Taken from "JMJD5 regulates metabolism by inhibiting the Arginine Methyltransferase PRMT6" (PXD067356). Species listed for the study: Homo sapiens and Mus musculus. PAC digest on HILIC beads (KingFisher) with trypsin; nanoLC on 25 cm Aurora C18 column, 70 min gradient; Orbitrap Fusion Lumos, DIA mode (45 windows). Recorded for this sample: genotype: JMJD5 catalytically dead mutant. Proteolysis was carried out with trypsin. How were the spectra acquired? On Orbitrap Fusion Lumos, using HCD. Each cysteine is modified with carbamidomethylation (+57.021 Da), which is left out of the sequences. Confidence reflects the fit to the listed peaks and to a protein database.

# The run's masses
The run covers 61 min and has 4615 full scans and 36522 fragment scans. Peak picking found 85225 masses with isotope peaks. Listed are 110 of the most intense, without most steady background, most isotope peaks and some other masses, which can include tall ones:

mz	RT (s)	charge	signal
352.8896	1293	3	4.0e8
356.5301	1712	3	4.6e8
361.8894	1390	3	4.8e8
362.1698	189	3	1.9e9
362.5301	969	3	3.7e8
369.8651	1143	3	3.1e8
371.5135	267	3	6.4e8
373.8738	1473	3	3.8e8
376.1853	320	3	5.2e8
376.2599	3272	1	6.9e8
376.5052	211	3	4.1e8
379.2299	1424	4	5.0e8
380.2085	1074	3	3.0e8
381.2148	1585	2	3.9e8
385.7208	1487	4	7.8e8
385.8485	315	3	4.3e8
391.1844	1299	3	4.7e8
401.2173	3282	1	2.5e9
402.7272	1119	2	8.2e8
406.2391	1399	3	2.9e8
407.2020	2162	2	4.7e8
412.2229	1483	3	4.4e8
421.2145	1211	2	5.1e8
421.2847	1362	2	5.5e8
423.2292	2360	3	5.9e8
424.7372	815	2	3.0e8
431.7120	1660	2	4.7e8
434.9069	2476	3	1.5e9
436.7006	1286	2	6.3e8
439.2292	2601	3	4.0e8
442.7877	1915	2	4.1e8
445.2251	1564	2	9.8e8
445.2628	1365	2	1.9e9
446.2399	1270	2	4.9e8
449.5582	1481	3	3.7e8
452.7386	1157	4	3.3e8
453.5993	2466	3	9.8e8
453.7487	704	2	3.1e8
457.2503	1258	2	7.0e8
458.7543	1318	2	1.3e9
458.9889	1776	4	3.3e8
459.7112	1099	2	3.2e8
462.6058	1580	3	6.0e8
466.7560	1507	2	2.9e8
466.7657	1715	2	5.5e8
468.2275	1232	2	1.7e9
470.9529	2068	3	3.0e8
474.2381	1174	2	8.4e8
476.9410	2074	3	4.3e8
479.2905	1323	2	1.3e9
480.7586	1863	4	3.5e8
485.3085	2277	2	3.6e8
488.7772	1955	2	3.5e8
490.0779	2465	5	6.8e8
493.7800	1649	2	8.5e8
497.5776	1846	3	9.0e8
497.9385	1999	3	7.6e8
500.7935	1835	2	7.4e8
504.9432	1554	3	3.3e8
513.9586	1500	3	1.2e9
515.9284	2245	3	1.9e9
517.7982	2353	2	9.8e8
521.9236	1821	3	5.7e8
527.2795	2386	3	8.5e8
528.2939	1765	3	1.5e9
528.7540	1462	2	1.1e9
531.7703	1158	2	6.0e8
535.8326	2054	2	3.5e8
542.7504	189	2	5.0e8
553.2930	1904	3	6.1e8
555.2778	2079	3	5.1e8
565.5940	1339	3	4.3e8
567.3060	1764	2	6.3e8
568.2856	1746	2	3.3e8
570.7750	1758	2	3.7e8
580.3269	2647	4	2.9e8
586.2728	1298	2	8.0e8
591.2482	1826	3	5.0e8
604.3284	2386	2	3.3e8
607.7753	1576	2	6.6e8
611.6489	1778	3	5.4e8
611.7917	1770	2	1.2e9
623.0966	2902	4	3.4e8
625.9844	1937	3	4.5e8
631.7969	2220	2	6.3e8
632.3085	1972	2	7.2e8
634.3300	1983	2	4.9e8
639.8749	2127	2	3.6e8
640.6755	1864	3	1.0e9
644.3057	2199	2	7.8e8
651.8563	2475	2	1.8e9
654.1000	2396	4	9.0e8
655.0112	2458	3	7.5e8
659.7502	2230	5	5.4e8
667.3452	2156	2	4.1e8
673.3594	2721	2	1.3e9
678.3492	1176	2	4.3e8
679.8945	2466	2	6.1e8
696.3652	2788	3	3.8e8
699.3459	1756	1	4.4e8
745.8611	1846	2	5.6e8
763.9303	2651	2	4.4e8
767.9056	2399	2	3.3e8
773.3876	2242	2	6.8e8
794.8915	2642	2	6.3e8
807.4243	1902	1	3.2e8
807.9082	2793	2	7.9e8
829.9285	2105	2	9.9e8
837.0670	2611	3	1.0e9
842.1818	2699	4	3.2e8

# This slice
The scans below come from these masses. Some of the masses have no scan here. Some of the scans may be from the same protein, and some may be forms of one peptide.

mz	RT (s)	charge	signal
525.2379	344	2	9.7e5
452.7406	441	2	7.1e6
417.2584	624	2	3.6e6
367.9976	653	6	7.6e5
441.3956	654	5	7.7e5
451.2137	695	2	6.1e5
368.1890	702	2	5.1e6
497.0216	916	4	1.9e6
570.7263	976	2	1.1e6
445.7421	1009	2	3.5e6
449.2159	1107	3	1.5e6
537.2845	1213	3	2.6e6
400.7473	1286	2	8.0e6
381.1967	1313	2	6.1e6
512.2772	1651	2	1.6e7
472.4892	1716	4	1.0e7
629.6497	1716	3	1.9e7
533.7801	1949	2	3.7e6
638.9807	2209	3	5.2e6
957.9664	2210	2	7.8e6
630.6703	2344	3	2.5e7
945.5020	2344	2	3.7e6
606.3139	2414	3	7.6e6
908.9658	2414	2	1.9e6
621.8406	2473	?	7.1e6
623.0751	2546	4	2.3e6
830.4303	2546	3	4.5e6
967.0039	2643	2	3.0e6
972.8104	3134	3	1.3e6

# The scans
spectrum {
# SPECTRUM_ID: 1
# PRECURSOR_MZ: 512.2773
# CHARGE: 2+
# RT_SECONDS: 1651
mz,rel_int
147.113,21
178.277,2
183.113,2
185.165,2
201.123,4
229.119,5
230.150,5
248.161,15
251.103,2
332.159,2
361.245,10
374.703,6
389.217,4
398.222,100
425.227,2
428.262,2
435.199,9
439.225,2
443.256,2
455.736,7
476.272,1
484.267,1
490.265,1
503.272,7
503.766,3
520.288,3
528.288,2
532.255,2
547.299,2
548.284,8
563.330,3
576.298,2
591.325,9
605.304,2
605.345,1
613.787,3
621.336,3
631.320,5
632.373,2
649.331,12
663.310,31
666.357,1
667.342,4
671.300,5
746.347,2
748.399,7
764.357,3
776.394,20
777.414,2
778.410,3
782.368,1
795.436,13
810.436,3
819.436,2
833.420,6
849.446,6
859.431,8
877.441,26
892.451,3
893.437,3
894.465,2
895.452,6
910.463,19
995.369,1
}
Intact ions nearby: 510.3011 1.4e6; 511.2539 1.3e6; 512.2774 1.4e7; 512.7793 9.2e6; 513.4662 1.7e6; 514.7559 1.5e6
Best candidate: LDYRDITK - 0.99
Protein: Zinc finger protein 638 (ZNF638, Q14966)
Fragment assignments:
- 147.113: y1
- 201.123: a2
- 229.119: b2
- 230.150: y2-H2O
- 248.161: y2
- 332.159: b5++
- 361.245: y3
- 389.217: y6-H2O++
- 398.222: y6++
- 435.199: int. DYR
- 439.225: b7++
- 455.736: y7++
- 476.272: y4
- 503.272: parent-H2O++
- 503.766: parent-NH3++
- 520.288: a4
- 548.284: b4
- 632.373: y5
- 663.310: b5
- 748.399: a6
- 776.394: b6
- 778.410: y6-NH3
- 795.436: y6
- 849.446: a7
- 859.431: b7-H2O
- 877.441: b7
- 892.451: y7-H2O
- 893.437: y7-NH3
- 910.463: y7

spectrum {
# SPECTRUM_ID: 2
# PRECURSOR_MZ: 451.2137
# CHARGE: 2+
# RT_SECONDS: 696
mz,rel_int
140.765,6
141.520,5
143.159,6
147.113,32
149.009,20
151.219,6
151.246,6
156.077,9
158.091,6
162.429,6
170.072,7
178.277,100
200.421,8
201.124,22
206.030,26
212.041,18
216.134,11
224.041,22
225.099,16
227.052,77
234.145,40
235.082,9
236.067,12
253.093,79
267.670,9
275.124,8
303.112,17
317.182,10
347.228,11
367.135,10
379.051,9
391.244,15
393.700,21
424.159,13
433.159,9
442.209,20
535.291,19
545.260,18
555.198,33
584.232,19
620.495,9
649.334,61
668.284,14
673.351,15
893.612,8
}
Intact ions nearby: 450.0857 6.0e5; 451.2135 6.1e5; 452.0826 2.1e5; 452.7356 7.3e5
Best candidate: DHNGMLSK - 0.99
Protein: Serine/threonine-protein phosphatase 2A regulatory subunit B'' subunit gamma (PPP2R3C, Q969Q6)
Fragment assignments:
- 147.113: y1
- 201.124: int. LS
- 216.134: y2-H2O
- 225.099: a2
- 234.145: y2
- 235.082: b2-H2O
- 253.093: b2
- 303.112: int. NGM
- 347.228: y3
- 367.135: b3
- 393.700: y7++
- 424.159: b4
- 442.209: parent-H2O++
- 535.291: y5
- 555.198: b5
- 649.334: y6
- 668.284: b6

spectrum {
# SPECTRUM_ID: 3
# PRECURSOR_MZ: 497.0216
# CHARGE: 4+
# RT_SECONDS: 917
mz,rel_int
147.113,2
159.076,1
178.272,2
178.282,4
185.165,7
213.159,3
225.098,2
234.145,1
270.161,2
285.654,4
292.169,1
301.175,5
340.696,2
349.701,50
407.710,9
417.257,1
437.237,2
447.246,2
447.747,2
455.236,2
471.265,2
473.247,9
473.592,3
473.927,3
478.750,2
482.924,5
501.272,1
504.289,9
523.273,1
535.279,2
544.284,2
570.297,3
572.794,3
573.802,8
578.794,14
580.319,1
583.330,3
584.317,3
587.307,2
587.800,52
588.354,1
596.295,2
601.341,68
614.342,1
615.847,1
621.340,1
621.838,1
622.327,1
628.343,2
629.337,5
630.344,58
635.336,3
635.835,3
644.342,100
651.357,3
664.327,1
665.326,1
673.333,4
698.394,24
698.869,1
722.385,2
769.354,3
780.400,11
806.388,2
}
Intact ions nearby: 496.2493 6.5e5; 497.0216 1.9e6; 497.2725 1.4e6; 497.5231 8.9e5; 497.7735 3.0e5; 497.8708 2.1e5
Best candidate: not identified

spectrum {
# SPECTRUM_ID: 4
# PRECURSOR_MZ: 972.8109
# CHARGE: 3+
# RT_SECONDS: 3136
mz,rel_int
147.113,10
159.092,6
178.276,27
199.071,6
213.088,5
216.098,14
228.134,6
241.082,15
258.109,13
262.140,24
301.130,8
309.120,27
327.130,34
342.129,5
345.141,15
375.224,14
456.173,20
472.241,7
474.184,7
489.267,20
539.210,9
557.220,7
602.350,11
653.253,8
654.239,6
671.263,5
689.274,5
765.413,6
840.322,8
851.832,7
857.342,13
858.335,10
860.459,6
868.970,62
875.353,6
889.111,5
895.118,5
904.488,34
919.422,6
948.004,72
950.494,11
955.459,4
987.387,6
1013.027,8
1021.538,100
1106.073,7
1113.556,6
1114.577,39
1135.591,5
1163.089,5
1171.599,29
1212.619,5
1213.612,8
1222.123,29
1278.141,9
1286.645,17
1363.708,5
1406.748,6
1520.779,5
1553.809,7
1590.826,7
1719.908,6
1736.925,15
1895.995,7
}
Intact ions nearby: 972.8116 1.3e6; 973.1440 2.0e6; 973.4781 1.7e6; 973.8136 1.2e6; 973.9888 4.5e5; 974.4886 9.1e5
Best candidate: ESQETNWFSAPSALRVYGQYLNLDK - 0.99
Protein: Serine/threonine-protein phosphatase 2A regulatory subunit B'' subunit gamma (PPP2R3C, Q969Q6)
Fragment assignments:
- 147.113: y1
- 159.092: imm. W
- 199.071: b2-H2O
- 216.098: int. SQ
- 228.134: int. LN
- 258.109: int. QE
- 262.140: y2
- 301.130: int. NW
- 327.130: b3-H2O
- 345.141: b3
- 375.224: y3
- 456.173: b4-H2O
- 472.241: y4-NH3
- 474.184: b4
- 489.267: y4
- 557.220: b5-H2O
- 602.350: y5
- 671.263: b6-H2O
- 689.274: b6
- 765.413: y6
- 857.342: b7-H2O
- 860.459: y15-NH3++
- 868.970: y15++
- 875.353: b7
- 904.488: y16++
- 948.004: y17++
- 950.494: y8
- 1013.027: y18-NH3++
- 1021.538: y18++
- 1106.073: y19-NH3++
- 1113.556: y9
- 1114.577: y19++
- 1163.089: y20-NH3++
- 1171.599: y20++
- 1212.619: y10
- 1213.612: y21-NH3++
- 1222.123: y21++
- 1278.141: y22-NH3++
- 1286.645: y22++
- 1719.908: y15-NH3
- 1736.925: y15

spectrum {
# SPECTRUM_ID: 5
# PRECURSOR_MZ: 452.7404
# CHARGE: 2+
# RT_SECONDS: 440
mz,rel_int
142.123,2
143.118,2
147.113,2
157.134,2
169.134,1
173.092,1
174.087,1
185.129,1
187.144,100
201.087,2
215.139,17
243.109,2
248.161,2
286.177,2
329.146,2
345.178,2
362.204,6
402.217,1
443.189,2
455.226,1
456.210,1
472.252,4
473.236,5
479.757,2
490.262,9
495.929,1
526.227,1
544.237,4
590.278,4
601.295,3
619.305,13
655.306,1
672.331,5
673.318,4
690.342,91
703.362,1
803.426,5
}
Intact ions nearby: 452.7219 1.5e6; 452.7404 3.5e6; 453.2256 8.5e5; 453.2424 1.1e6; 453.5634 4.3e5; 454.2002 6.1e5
Best candidate: TLAEQNTK - 0.99
Protein: Zinc finger protein 638 (ZNF638, Q14966)
Fragment assignments:
- 147.113: y1
- 157.134: int. LA-CO
- 173.092: int. AE-CO
- 185.129: int. LA
- 187.144: a2
- 201.087: int. AE
- 215.139: b2
- 243.109: int. QN
- 248.161: y2
- 286.177: b3
- 329.146: int. AEQ
- 345.178: y3-NH3
- 362.204: y3
- 402.217: y7++
- 443.189: int. AEQN
- 472.252: y4-H2O
- 473.236: y4-NH3
- 490.262: y4
- 601.295: y5-H2O
- 619.305: y5
- 672.331: y6-H2O
- 673.318: y6-NH3
- 690.342: y6
- 803.426: y7

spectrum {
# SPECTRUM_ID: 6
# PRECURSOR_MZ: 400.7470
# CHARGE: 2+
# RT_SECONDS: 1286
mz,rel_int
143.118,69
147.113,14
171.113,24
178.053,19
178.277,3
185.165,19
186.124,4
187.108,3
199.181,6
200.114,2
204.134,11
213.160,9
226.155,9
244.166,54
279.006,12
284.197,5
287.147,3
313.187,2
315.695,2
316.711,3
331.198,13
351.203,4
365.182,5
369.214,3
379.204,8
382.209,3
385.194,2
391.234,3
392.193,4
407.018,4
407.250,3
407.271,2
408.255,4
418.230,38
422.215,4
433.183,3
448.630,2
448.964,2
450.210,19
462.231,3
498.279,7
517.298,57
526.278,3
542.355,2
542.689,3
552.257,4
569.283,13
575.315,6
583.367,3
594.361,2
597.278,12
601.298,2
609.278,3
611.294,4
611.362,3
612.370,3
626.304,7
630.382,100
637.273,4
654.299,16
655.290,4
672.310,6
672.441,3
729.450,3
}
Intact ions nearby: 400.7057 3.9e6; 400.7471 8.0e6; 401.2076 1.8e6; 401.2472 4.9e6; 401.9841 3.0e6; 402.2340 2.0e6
Best candidate: AVIVSSPK - 0.99
Protein: Zinc finger protein 638 (ZNF638, Q14966)
Fragment assignments:
- 143.118: a2
- 147.113: y1
- 171.113: b2
- 185.165: int. VI-CO
- 187.108: int. VS
- 213.160: int. VI
- 226.155: y2-H2O
- 244.166: y2
- 284.197: b3
- 313.187: y3-H2O
- 315.695: y6++
- 331.198: y3
- 418.230: y4
- 517.298: y5
- 612.370: y6-H2O
- 630.382: y6
- 729.450: y7

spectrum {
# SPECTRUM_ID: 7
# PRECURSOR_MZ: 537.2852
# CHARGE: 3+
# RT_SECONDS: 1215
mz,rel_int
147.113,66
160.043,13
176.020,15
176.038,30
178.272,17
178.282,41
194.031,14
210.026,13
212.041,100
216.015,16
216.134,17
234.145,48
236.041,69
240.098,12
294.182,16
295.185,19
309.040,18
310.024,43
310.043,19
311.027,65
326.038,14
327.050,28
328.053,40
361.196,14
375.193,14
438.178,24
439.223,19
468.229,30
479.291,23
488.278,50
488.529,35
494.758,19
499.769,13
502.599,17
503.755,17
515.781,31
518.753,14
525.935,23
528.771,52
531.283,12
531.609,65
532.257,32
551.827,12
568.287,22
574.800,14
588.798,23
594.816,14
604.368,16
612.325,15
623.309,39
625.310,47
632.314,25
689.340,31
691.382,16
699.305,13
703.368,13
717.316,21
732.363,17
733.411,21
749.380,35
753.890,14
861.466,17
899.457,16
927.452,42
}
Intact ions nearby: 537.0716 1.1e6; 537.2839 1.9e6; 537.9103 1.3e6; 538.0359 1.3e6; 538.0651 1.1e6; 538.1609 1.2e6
Best candidate: NNQRVHQEGLSLSK - 0.99
Protein: Zinc finger protein 623 (ZNF623, O75123)
Fragment assignments:
- 147.113: y1
- 216.134: y2-H2O
- 234.145: y2
- 375.193: b6++
- 439.223: b7++
- 499.769: y9++
- 531.283: parent-H2O+++
- 531.609: parent-NH3+++
- 532.257: b9++
- 588.798: b10++
- 604.368: y6
- 612.325: b5
- 623.309: b11-H2O++
- 632.314: b11++
- 691.382: y12++
- 733.411: y7
- 749.380: b6
- 861.466: y8

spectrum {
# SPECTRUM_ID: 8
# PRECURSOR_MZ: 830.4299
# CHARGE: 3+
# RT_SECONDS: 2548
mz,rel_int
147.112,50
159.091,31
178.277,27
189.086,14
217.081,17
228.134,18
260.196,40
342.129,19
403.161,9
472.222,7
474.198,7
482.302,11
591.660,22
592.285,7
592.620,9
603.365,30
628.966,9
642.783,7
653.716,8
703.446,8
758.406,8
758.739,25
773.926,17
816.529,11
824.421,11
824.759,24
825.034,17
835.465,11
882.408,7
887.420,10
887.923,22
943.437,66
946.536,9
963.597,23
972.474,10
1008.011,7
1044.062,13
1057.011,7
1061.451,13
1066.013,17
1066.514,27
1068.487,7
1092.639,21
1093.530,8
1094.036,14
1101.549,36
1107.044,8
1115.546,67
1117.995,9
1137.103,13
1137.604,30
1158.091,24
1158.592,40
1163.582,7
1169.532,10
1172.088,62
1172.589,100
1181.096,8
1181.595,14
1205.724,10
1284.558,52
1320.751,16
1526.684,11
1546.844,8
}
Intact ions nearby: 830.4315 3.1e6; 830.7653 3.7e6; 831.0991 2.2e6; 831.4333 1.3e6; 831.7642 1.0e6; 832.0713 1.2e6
Best candidate: SEWAQRANPEDLEFIRSTVLK - 0.99
Protein: TBC1 domain family member 25 (TBC1D25, Q3MII6)
Fragment assignments:
- 147.112: y1
- 159.091: imm. W
- 189.086: a2
- 217.081: b2
- 260.196: y2
- 342.129: int. PED
- 403.161: b3
- 472.222: b8++
- 474.198: b4
- 482.302: y8++
- 603.365: y10++
- 642.783: b11++
- 703.446: y6
- 758.406: y19+++
- 773.926: y13++
- 816.529: y7
- 824.421: parent-H2O+++
- 824.759: parent-NH3+++
- 943.437: b8
- 963.597: y8
- 1044.062: y18++
- 1057.011: b18-H2O++
- 1066.013: b18++
- 1066.514: b18++ iso1
- 1092.639: y9
- 1115.546: b19++
- 1137.103: y19++
- 1137.604: y19++ iso1
- 1163.582: b20-NH3++
- 1169.532: b10
- 1172.088: b20++
- 1172.589: b20++ iso1
- 1205.724: y10
- 1284.558: b11
- 1320.751: y11
- 1526.684: b13
- 1546.844: y13

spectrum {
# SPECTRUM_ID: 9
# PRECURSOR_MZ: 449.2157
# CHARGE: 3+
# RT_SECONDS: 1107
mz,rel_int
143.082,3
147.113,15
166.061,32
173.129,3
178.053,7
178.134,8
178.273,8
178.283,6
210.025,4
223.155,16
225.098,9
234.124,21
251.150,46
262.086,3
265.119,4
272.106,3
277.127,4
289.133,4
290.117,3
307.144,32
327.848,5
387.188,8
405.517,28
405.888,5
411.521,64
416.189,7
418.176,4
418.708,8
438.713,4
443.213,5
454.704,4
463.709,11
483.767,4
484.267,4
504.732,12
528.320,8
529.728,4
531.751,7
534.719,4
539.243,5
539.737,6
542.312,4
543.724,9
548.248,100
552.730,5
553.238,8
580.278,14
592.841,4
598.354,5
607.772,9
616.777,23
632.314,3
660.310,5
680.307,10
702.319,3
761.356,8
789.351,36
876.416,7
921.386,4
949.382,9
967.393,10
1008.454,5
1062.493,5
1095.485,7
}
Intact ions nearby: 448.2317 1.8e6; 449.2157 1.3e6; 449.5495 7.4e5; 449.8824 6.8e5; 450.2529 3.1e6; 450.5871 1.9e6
Best candidate: IHSGDRPFECK - 0.99
Protein: Zinc finger protein 623 (ZNF623, O75123)
Fragment assignments:
- 147.113: y1
- 223.155: a2
- 225.098: int. HS
- 251.150: b2
- 289.133: y2-H2O
- 290.117: y2-NH3
- 307.144: y2
- 411.521: y10+++
- 416.189: int. SGDR
- 418.176: y3-H2O
- 418.708: y6++
- 443.213: parent-H2O+++
- 504.732: y8++
- 539.243: y9-H2O++
- 539.737: y9-NH3++
- 548.248: y9++
- 607.772: y10-H2O++
- 616.777: y10++
- 680.307: y5
- 1008.454: y8
- 1095.485: y9

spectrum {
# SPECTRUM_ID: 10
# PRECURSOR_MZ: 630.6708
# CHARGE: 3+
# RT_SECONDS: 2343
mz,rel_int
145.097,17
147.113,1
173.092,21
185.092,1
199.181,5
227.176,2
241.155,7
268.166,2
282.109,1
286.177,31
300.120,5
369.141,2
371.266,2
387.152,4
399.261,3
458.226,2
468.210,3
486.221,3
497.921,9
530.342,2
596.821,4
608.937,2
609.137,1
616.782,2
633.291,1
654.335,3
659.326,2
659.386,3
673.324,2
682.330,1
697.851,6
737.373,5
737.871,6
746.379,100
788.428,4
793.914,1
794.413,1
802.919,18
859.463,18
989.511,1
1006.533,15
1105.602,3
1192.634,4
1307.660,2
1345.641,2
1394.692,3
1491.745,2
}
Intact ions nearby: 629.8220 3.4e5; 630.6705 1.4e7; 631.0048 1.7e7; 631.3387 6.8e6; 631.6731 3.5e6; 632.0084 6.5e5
Best candidate: TALLPSDSVFAEERNLK - 0.99
Protein: Zinc finger protein 638 (ZNF638, Q14966)
Fragment assignments:
- 145.097: a2
- 147.113: y1
- 173.092: b2
- 185.092: int. PS
- 199.181: int. LL-CO
- 227.176: int. LL
- 268.166: b3-H2O
- 282.109: int. PSD-H2O
- 286.177: b3
- 300.120: int. PSD
- 371.266: a4
- 387.152: int. PSDS
- 399.261: b4
- 486.221: int. PSDSV
- 530.342: y4
- 596.821: y10++
- 633.291: int. PSDSVF
- 654.335: y11++
- 659.386: y5
- 697.851: y12++
- 737.373: y13-H2O++
- 737.871: y13-NH3++
- 746.379: y13++
- 788.428: y6
- 793.914: y14-H2O++
- 794.413: y14-NH3++
- 802.919: y14++
- 859.463: y7
- 989.511: y8-NH3
- 1006.533: y8
- 1105.602: y9
- 1192.634: y10
- 1307.660: y11
- 1394.692: y12
- 1491.745: y13

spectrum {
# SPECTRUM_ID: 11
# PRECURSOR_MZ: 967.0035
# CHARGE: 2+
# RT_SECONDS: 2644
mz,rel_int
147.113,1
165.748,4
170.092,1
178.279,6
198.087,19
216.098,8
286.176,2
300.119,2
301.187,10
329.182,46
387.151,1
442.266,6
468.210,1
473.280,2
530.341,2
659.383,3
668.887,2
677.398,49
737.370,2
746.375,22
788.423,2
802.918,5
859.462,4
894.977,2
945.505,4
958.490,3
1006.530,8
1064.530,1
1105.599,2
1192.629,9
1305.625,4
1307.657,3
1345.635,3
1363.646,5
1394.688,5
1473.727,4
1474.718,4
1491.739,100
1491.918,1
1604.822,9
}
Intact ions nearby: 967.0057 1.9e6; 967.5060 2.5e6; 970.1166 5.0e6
Against scan 10, this peptide measures about 43.00 Da heavier. The peaks in common include scan 10's y8, y9, y10, y11, y12, y13, y13++ and y14++. Shifted by that mass: scan 10's b2 to 216.098, b3 to 329.182, b4 to 442.266.
Best candidate: (+43.01)-TALLPSDSVFAEERNLK - 0.90
Protein: Zinc finger protein 638 (ZNF638, Q14966)
Fragment assignments:
- 147.113: y1
- 198.087: b2-H2O
- 216.098: b2
- 300.119: int. PSD
- 301.187: a3
- 329.182: b3
- 387.151: int. PSDS
- 442.266: b4
- 530.341: y4
- 659.383: y5
- 737.370: y13-H2O++
- 746.375: y13++
- 788.423: y6
- 802.918: y14++
- 859.462: y7
- 894.977: y16++
- 958.490: parent-NH3++
- 1006.530: y8
- 1105.599: y9
- 1192.629: y10
- 1307.657: y11
- 1394.688: y12
- 1473.727: y13-H2O
- 1474.718: y13-NH3
- 1491.739: y13
- 1604.822: y14

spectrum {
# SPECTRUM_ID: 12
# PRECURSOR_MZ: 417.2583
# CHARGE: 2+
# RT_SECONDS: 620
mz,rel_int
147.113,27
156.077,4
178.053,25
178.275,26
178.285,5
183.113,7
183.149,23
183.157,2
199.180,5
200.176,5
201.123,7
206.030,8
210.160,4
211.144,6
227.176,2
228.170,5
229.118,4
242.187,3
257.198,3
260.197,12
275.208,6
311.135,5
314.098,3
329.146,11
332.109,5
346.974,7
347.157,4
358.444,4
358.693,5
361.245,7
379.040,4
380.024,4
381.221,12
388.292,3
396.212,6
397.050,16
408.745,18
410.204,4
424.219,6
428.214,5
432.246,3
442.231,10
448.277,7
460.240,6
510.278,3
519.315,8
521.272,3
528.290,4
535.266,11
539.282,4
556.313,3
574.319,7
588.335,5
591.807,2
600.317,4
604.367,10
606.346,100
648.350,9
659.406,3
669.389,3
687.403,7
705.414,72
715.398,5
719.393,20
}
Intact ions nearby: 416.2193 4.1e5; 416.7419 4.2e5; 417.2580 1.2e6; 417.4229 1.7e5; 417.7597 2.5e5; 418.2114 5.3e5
Best candidate: KVSASTLK - 0.99
Protein: Zinc finger protein 638 (ZNF638, Q14966)
Fragment assignments:
- 147.113: y1
- 200.176: a2
- 210.160: b2-H2O
- 211.144: b2-NH3
- 228.170: b2
- 242.187: y2-H2O
- 260.197: y2
- 347.157: int. SAST
- 361.245: y3
- 408.745: parent-NH3++
- 448.277: y4
- 519.315: y5
- 556.313: b6-H2O
- 574.319: b6
- 588.335: y6-H2O
- 606.346: y6
- 659.406: a7
- 669.389: b7-H2O
- 687.403: b7
- 705.414: y7

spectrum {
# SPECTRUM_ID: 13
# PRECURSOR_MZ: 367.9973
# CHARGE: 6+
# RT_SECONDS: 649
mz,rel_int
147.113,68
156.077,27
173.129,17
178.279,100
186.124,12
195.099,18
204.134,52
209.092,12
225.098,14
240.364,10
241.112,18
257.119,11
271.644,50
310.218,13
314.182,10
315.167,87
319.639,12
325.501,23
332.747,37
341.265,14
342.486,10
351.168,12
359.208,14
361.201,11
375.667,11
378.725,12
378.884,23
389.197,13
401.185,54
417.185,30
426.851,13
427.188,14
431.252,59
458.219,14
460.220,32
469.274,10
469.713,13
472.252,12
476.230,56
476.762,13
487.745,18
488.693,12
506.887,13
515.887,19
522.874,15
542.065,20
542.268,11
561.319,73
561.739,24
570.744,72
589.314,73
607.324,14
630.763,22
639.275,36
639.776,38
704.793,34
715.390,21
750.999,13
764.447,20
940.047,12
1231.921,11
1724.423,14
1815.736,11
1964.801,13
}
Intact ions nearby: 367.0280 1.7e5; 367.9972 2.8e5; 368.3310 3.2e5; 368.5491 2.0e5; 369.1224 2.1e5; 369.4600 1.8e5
Best candidate: RRNDSGDHSDHMHYYQGK - 0.99
Protein: RNA-binding protein 6 (RBM6, P78332)
Fragment assignments:
- 147.113: y1
- 186.124: y2-H2O
- 204.134: y2
- 271.644: b4++
- 314.182: y3-H2O
- 315.167: y3-NH3
- 342.486: b9+++
- 401.185: b7++
- 469.713: b8++
- 515.887: b13+++
- 561.739: b10-H2O++
- 570.744: b10++
- 630.763: b11-NH3++
- 639.275: b11++
- 639.776: b11++ iso1
- 704.793: b12++

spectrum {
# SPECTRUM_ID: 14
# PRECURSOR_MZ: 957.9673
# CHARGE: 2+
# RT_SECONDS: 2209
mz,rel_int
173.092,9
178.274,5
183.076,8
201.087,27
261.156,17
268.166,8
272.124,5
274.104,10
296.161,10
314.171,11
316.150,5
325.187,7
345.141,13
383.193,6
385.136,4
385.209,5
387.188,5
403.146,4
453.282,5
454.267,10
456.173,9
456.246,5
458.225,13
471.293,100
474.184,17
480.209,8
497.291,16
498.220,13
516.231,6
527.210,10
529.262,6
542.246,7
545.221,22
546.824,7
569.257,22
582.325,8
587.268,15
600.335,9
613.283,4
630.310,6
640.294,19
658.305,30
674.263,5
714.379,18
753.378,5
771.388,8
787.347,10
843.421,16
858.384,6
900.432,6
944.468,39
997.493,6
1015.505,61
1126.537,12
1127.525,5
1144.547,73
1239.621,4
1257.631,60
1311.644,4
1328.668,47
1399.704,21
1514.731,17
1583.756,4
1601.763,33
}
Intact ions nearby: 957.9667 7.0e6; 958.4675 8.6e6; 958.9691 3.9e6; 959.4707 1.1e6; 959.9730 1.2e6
Best candidate: EAISDAALEATENEPLNK - 0.99
Protein: Zinc finger protein 638 (ZNF638, Q14966)
Fragment assignments:
- 173.092: a2
- 183.076: b2-H2O
- 201.087: b2
- 261.156: y2
- 274.104: int. SDA
- 296.161: b3-H2O
- 314.171: b3
- 316.150: int. ISD
- 325.187: int. PLN
- 345.141: int. TEN
- 383.193: b4-H2O
- 385.209: int. AALE
- 387.188: int. AISD
- 453.282: y4-H2O
- 454.267: y4-NH3
- 471.293: y4
- 474.184: int. TENE
- 498.220: b5-H2O
- 516.231: b5
- 569.257: b6-H2O
- 582.325: y5-H2O
- 587.268: b6
- 600.335: y5
- 630.310: a7
- 640.294: b7-H2O
- 658.305: b7
- 714.379: y6
- 753.378: b8-H2O
- 771.388: b8
- 843.421: y7
- 900.432: b9
- 944.468: y8
- 997.493: y9-H2O
- 1015.505: y9
- 1126.537: y10-H2O
- 1127.525: y10-NH3
- 1144.547: y10
- 1239.621: y11-H2O
- 1257.631: y11
- 1311.644: y12-NH3
- 1328.668: y12
- 1399.704: y13
- 1514.731: y14
- 1583.756: y15-H2O
- 1601.763: y15

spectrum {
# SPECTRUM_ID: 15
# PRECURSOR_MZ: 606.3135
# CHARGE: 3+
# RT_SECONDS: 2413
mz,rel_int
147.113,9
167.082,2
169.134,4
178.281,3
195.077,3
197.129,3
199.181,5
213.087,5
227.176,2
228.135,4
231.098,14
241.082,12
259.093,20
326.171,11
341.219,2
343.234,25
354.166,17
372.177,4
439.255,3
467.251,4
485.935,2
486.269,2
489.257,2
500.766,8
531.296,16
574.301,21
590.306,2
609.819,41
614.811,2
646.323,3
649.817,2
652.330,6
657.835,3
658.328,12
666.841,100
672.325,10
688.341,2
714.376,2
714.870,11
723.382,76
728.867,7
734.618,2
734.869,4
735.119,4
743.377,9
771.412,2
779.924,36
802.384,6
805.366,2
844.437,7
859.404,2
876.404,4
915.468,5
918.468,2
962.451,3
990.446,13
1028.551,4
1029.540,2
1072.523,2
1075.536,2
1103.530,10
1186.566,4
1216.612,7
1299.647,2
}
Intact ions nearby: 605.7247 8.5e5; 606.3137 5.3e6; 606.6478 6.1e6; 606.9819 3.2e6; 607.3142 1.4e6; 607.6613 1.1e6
Best candidate: EEILNAFRTPDGMPVK - 0.99
Protein: RNA-binding protein 6 (RBM6, P78332)
Fragment assignments:
- 147.113: y1
- 169.134: int. PV-CO
- 197.129: int. PV
- 199.181: int. IL-CO
- 213.087: int. PD
- 227.176: int. IL
- 228.135: int. LN
- 231.098: a2
- 241.082: b2-H2O
- 259.093: b2
- 341.219: int. ILN
- 343.234: y3
- 354.166: b3-H2O
- 372.177: b3
- 467.251: b4-H2O
- 489.257: int. NAFR
- 500.766: y9++
- 531.296: y5
- 574.301: y10++
- 609.819: y11++
- 646.323: y6
- 652.330: b6-H2O
- 657.835: y12-H2O++
- 658.328: y12-NH3++
- 666.841: y12++
- 714.376: y13-H2O++
- 714.870: y13-NH3++
- 723.382: y13++
- 743.377: y7
- 771.412: y14-NH3++
- 779.924: y14++

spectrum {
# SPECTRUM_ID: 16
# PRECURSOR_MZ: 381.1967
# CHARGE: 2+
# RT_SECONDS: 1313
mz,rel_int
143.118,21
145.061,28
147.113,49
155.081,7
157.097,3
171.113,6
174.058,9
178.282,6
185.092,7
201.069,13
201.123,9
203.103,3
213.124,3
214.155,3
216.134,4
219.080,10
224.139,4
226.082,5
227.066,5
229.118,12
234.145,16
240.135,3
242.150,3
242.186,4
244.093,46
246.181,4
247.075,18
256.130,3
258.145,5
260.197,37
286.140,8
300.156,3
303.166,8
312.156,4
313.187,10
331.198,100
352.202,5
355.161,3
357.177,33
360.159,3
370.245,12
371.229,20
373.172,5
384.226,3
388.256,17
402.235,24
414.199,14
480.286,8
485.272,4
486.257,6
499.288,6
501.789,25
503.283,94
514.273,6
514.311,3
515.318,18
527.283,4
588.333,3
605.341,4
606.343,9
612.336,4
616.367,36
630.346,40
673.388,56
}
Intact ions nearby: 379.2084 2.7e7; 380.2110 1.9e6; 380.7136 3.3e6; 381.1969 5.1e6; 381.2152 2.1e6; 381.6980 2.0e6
Best candidate: MDLAPSK - 0.99
Protein: Microtubule-associated protein 4 (MAP4, P27816)
Fragment assignments:
- 147.113: y1
- 216.134: y2-H2O
- 219.080: a2
- 234.145: y2
- 247.075: b2
- 256.130: int. APS
- 300.156: int. DLA
- 313.187: y3-H2O
- 331.198: y3
- 360.159: b3
- 384.226: y4-H2O
- 402.235: y4
- 515.318: y5
- 612.336: y6-H2O
- 630.346: y6

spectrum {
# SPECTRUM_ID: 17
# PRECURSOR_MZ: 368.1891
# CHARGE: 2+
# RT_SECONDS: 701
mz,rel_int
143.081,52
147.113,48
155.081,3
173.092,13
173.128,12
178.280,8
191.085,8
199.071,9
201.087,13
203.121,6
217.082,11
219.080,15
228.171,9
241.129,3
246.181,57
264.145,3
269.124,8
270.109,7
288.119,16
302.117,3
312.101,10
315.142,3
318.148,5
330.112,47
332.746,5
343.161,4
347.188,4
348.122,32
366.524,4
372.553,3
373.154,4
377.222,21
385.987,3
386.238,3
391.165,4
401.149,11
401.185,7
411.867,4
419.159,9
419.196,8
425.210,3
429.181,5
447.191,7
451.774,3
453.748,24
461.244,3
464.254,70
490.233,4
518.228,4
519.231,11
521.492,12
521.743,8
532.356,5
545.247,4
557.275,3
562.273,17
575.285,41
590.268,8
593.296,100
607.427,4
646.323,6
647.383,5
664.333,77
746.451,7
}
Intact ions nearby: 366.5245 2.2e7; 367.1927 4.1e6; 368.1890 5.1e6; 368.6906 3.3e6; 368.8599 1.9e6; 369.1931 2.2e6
Best candidate: AAESMVK - 0.99
Protein: Zinc finger protein 638 (ZNF638, Q14966)
Fragment assignments:
- 143.081: b2
- 147.113: y1
- 173.092: int. AE-CO
- 191.085: int. SM-CO
- 199.071: int. ES-H2O
- 201.087: int. AE
- 217.082: int. ES
- 219.080: int. SM
- 228.171: y2-H2O
- 246.181: y2
- 270.109: int. AES-H2O
- 288.119: int. AES
- 318.148: int. SMV
- 330.112: int. ESM-H2O
- 348.122: int. ESM
- 377.222: y3
- 419.159: int. AESM
- 447.191: int. ESMV
- 464.254: y4
- 575.285: y5-H2O
- 593.296: y5
- 646.323: y6-H2O
- 664.333: y6

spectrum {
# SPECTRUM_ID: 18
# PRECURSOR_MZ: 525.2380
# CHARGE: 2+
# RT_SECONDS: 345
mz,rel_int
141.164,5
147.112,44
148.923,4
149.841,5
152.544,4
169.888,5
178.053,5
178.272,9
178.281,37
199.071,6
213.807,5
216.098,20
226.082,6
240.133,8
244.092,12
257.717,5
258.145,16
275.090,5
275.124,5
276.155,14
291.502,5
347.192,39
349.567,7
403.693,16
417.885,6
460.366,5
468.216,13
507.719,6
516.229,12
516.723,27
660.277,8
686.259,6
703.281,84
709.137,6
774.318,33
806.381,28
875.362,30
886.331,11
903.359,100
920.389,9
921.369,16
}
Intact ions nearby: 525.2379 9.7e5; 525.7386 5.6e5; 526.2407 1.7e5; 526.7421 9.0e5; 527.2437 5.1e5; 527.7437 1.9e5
Best candidate: NEGRMDAEK - 0.95
Protein: Zinc finger protein 638 (ZNF638, Q14966)
Fragment assignments:
- 147.112: y1
- 216.098: a2
- 226.082: b2-H2O
- 244.092: b2
- 258.145: y2-H2O
- 276.155: y2
- 347.192: y3
- 403.693: y7++
- 468.216: y8++
- 516.229: parent-H2O++
- 516.723: parent-NH3++
- 686.259: b6-NH3
- 703.281: b6
- 774.318: b7
- 806.381: y7
- 875.362: a8
- 886.331: b8-NH3
- 903.359: b8

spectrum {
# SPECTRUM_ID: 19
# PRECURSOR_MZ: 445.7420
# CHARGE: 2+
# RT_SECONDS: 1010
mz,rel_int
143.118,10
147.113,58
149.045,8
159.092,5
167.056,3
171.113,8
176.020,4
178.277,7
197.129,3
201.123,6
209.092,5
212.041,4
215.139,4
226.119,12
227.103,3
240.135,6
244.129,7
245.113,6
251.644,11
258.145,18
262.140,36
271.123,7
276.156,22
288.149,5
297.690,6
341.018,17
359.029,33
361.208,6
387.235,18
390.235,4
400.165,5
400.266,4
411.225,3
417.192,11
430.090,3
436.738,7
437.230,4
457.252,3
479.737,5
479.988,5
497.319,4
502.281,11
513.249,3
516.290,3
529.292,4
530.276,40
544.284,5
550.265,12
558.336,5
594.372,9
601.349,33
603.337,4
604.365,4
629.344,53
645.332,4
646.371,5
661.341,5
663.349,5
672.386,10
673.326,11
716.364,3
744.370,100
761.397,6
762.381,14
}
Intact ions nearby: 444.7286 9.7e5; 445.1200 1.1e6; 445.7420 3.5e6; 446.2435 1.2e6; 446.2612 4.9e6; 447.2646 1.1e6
Best candidate: MREIVDK - 0.99
Protein: WASH complex subunit 5 (WASHC5, Q12768)
Fragment assignments:
- 147.113: y1
- 244.129: y2-H2O
- 245.113: y2-NH3
- 262.140: y2
- 271.123: b2-NH3
- 288.149: b2
- 361.208: y3
- 400.165: b3-NH3
- 417.192: b3
- 436.738: parent-H2O++
- 437.230: parent-NH3++
- 502.281: a4
- 513.249: b4-NH3
- 530.276: b4
- 601.349: a5
- 603.337: y5
- 629.344: b5
- 744.370: b6

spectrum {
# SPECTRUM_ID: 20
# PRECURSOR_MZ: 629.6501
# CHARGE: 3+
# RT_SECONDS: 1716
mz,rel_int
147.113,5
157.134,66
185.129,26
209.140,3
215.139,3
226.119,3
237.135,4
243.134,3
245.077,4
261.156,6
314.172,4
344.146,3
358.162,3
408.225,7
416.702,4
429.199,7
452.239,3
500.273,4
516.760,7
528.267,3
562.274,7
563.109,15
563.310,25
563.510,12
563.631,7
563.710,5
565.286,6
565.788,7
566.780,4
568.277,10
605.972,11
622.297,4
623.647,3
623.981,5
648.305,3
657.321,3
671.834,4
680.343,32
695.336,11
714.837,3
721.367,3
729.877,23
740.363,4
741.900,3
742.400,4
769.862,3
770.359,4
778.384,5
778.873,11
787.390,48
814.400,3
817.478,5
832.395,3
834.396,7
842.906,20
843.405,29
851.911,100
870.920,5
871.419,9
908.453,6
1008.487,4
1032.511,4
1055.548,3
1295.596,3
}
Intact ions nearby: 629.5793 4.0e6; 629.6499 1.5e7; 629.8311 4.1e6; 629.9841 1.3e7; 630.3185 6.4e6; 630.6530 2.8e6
Best candidate: ALEDVVQRSGHGTEFNK - 0.99
Protein: Zinc finger protein 638 (ZNF638, Q14966)
Fragment assignments:
- 147.113: y1
- 157.134: a2
- 185.129: b2
- 215.139: int. LE-CO
- 243.134: int. LE
- 245.077: int. ED
- 261.156: y2
- 314.172: b3
- 344.146: int. EDV
- 358.162: int. LED
- 408.225: y3
- 416.702: y7++
- 429.199: b4
- 500.273: a5
- 528.267: b5
- 566.780: y10++
- 568.277: y15+++
- 605.972: y16+++
- 622.297: y11-NH3++
- 623.647: parent-H2O+++
- 623.981: parent-NH3+++
- 671.834: y12-NH3++
- 680.343: y12++
- 695.336: y6
- 721.367: y13-NH3++
- 729.877: y13++
- 740.363: b14++
- 778.384: y14-H2O++
- 778.873: y14-NH3++
- 787.390: y14++
- 832.395: y7
- 842.906: y15-H2O++
- 843.405: y15-NH3++
- 851.911: y15++
- 870.920: b16++
- 871.419: b16++ iso1
- 908.453: y16++
- 1055.548: b10

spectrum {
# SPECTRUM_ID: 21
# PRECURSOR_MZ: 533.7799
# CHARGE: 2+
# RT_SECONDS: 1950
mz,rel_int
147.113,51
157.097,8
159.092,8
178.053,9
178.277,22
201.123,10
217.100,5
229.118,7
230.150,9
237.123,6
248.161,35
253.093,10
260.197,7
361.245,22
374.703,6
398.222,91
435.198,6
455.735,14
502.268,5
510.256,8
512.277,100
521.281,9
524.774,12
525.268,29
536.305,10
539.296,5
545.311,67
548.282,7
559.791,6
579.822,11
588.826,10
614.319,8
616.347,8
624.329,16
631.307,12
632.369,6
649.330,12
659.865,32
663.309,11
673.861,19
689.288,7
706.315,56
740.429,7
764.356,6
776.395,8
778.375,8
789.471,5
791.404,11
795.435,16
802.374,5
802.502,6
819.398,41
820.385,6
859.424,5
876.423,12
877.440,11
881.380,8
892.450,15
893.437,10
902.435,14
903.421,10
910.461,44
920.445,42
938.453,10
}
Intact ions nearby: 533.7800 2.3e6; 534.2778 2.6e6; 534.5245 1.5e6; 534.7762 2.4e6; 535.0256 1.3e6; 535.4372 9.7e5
Compared with scan 1, the neutral mass is about 43.01 Da heavier. Shared peaks include scan 1's y1, y2, y3, y5, y6, y6++, y7 and y7++. Shifted by that mass: scan 1's b5 to 706.315, b6 to 819.398, b7 to 920.445.
Best candidate: (+43.01)-LDYRDITK - 0.90
Protein: Zinc finger protein 638 (ZNF638, Q14966)
Fragment assignments:
- 147.113: y1
- 157.097: b1
- 201.123: int. DI-CO
- 229.118: int. DI
- 230.150: y2-H2O
- 248.161: y2
- 361.245: y3
- 398.222: y6++
- 435.198: int. DYR
- 455.735: y7++
- 524.774: parent-H2O++
- 525.268: parent-NH3++
- 548.282: int. YRDI
- 632.369: y5
- 689.288: b5-NH3
- 706.315: b5
- 791.404: a6
- 795.435: y6
- 802.374: b6-NH3
- 819.398: b6
- 892.450: y7-H2O
- 893.437: y7-NH3
- 902.435: b7-H2O
- 903.421: b7-NH3
- 910.461: y7
- 920.445: b7

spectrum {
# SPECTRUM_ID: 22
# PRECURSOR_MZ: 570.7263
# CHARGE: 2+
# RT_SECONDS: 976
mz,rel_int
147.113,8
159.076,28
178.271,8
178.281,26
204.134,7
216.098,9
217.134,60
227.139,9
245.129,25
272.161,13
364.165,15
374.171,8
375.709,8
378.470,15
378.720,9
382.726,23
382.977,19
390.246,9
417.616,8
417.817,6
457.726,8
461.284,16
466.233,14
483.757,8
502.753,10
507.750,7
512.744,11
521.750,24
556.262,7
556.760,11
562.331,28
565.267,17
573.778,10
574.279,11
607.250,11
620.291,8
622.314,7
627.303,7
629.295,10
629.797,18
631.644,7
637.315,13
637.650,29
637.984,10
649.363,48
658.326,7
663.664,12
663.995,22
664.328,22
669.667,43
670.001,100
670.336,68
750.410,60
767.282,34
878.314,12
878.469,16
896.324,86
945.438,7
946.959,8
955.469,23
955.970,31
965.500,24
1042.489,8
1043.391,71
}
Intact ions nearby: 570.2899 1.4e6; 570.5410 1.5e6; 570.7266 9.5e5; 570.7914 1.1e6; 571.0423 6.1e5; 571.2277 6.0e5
Best candidate: PFECQDCGK - 0.45; else PFECDQCGK - 0.40; else PFECNECGK - 0.05
Fragment assignments under the best match:
- 147.113: y1
- 204.134: y2
- 217.134: a2
- 245.129: b2
- 364.165: y3
- 374.171: b3
- 607.250: y5
- 767.282: y6
- 878.314: y7-H2O
- 896.324: y7
- 1043.391: y8

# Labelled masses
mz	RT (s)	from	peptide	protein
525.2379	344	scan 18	NEGRMDAEK	ZNF638
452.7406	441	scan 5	TLAEQNTK	ZNF638
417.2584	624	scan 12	KVSASTLK	ZNF638
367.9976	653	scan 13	RRNDSGDHSDHMHYYQGK	RBM6
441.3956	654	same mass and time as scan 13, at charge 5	RRNDSGDHSDHMHYYQGK	RBM6
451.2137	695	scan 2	DHNGMLSK	PPP2R3C
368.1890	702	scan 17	AAESMVK	ZNF638
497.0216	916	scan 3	unlabelled	-
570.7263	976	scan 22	PFECQDCGK (only a guess)	-
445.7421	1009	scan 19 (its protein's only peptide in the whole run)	MREIVDK	WASHC5 (rests on one peptide)
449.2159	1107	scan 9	IHSGDRPFECK	ZNF623
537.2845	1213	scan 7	NNQRVHQEGLSLSK	ZNF623
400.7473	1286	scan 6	AVIVSSPK	ZNF638
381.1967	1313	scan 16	MDLAPSK	MAP4
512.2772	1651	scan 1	LDYRDITK	ZNF638
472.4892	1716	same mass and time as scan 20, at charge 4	ALEDVVQRSGHGTEFNK	ZNF638
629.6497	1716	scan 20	ALEDVVQRSGHGTEFNK	ZNF638
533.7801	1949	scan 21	(+43.01)-LDYRDITK	ZNF638
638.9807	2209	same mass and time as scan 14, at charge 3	EAISDAALEATENEPLNK	ZNF638
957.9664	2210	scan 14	EAISDAALEATENEPLNK	ZNF638
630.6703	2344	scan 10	TALLPSDSVFAEERNLK	ZNF638
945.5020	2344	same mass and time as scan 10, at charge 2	TALLPSDSVFAEERNLK	ZNF638
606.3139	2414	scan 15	EEILNAFRTPDGMPVK	RBM6
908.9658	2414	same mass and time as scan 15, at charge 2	EEILNAFRTPDGMPVK	RBM6
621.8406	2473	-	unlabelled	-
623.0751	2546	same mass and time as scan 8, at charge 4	SEWAQRANPEDLEFIRSTVLK	TBC1D25
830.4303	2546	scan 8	SEWAQRANPEDLEFIRSTVLK	TBC1D25
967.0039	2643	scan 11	(+43.01)-TALLPSDSVFAEERNLK	ZNF638
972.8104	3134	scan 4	ESQETNWFSAPSALRVYGQYLNLDK	PPP2R3C

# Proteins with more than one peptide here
- Scans 1, 5, 6, 10, 11, 12, 14, 17, 18, 20 and 21: 9 peptides of Zinc finger protein 638 (ZNF638, Q14966). These scans cover residues 577-593, 768-775, 882-899, 952-958, 1221-1237, 1334-1342, 1396-1403, 1481-1488 and 1509-1516 of its 1978 residues.
- Scans 2 and 4: 2 peptides of Serine/threonine-protein phosphatase 2A regulatory subunit B'' subunit gamma (PPP2R3C, Q969Q6). These scans cover residues 263-295 of its 453 residues.
- Scans 7 and 9: 2 peptides of Zinc finger protein 623 (ZNF623, O75123). These scans cover residues 424-434 and 504-517 of its 536 residues.
- Scans 13 and 15: 2 peptides of RNA-binding protein 6 (RBM6, P78332). These scans cover residues 470-485 and 742-759 of its 1123 residues.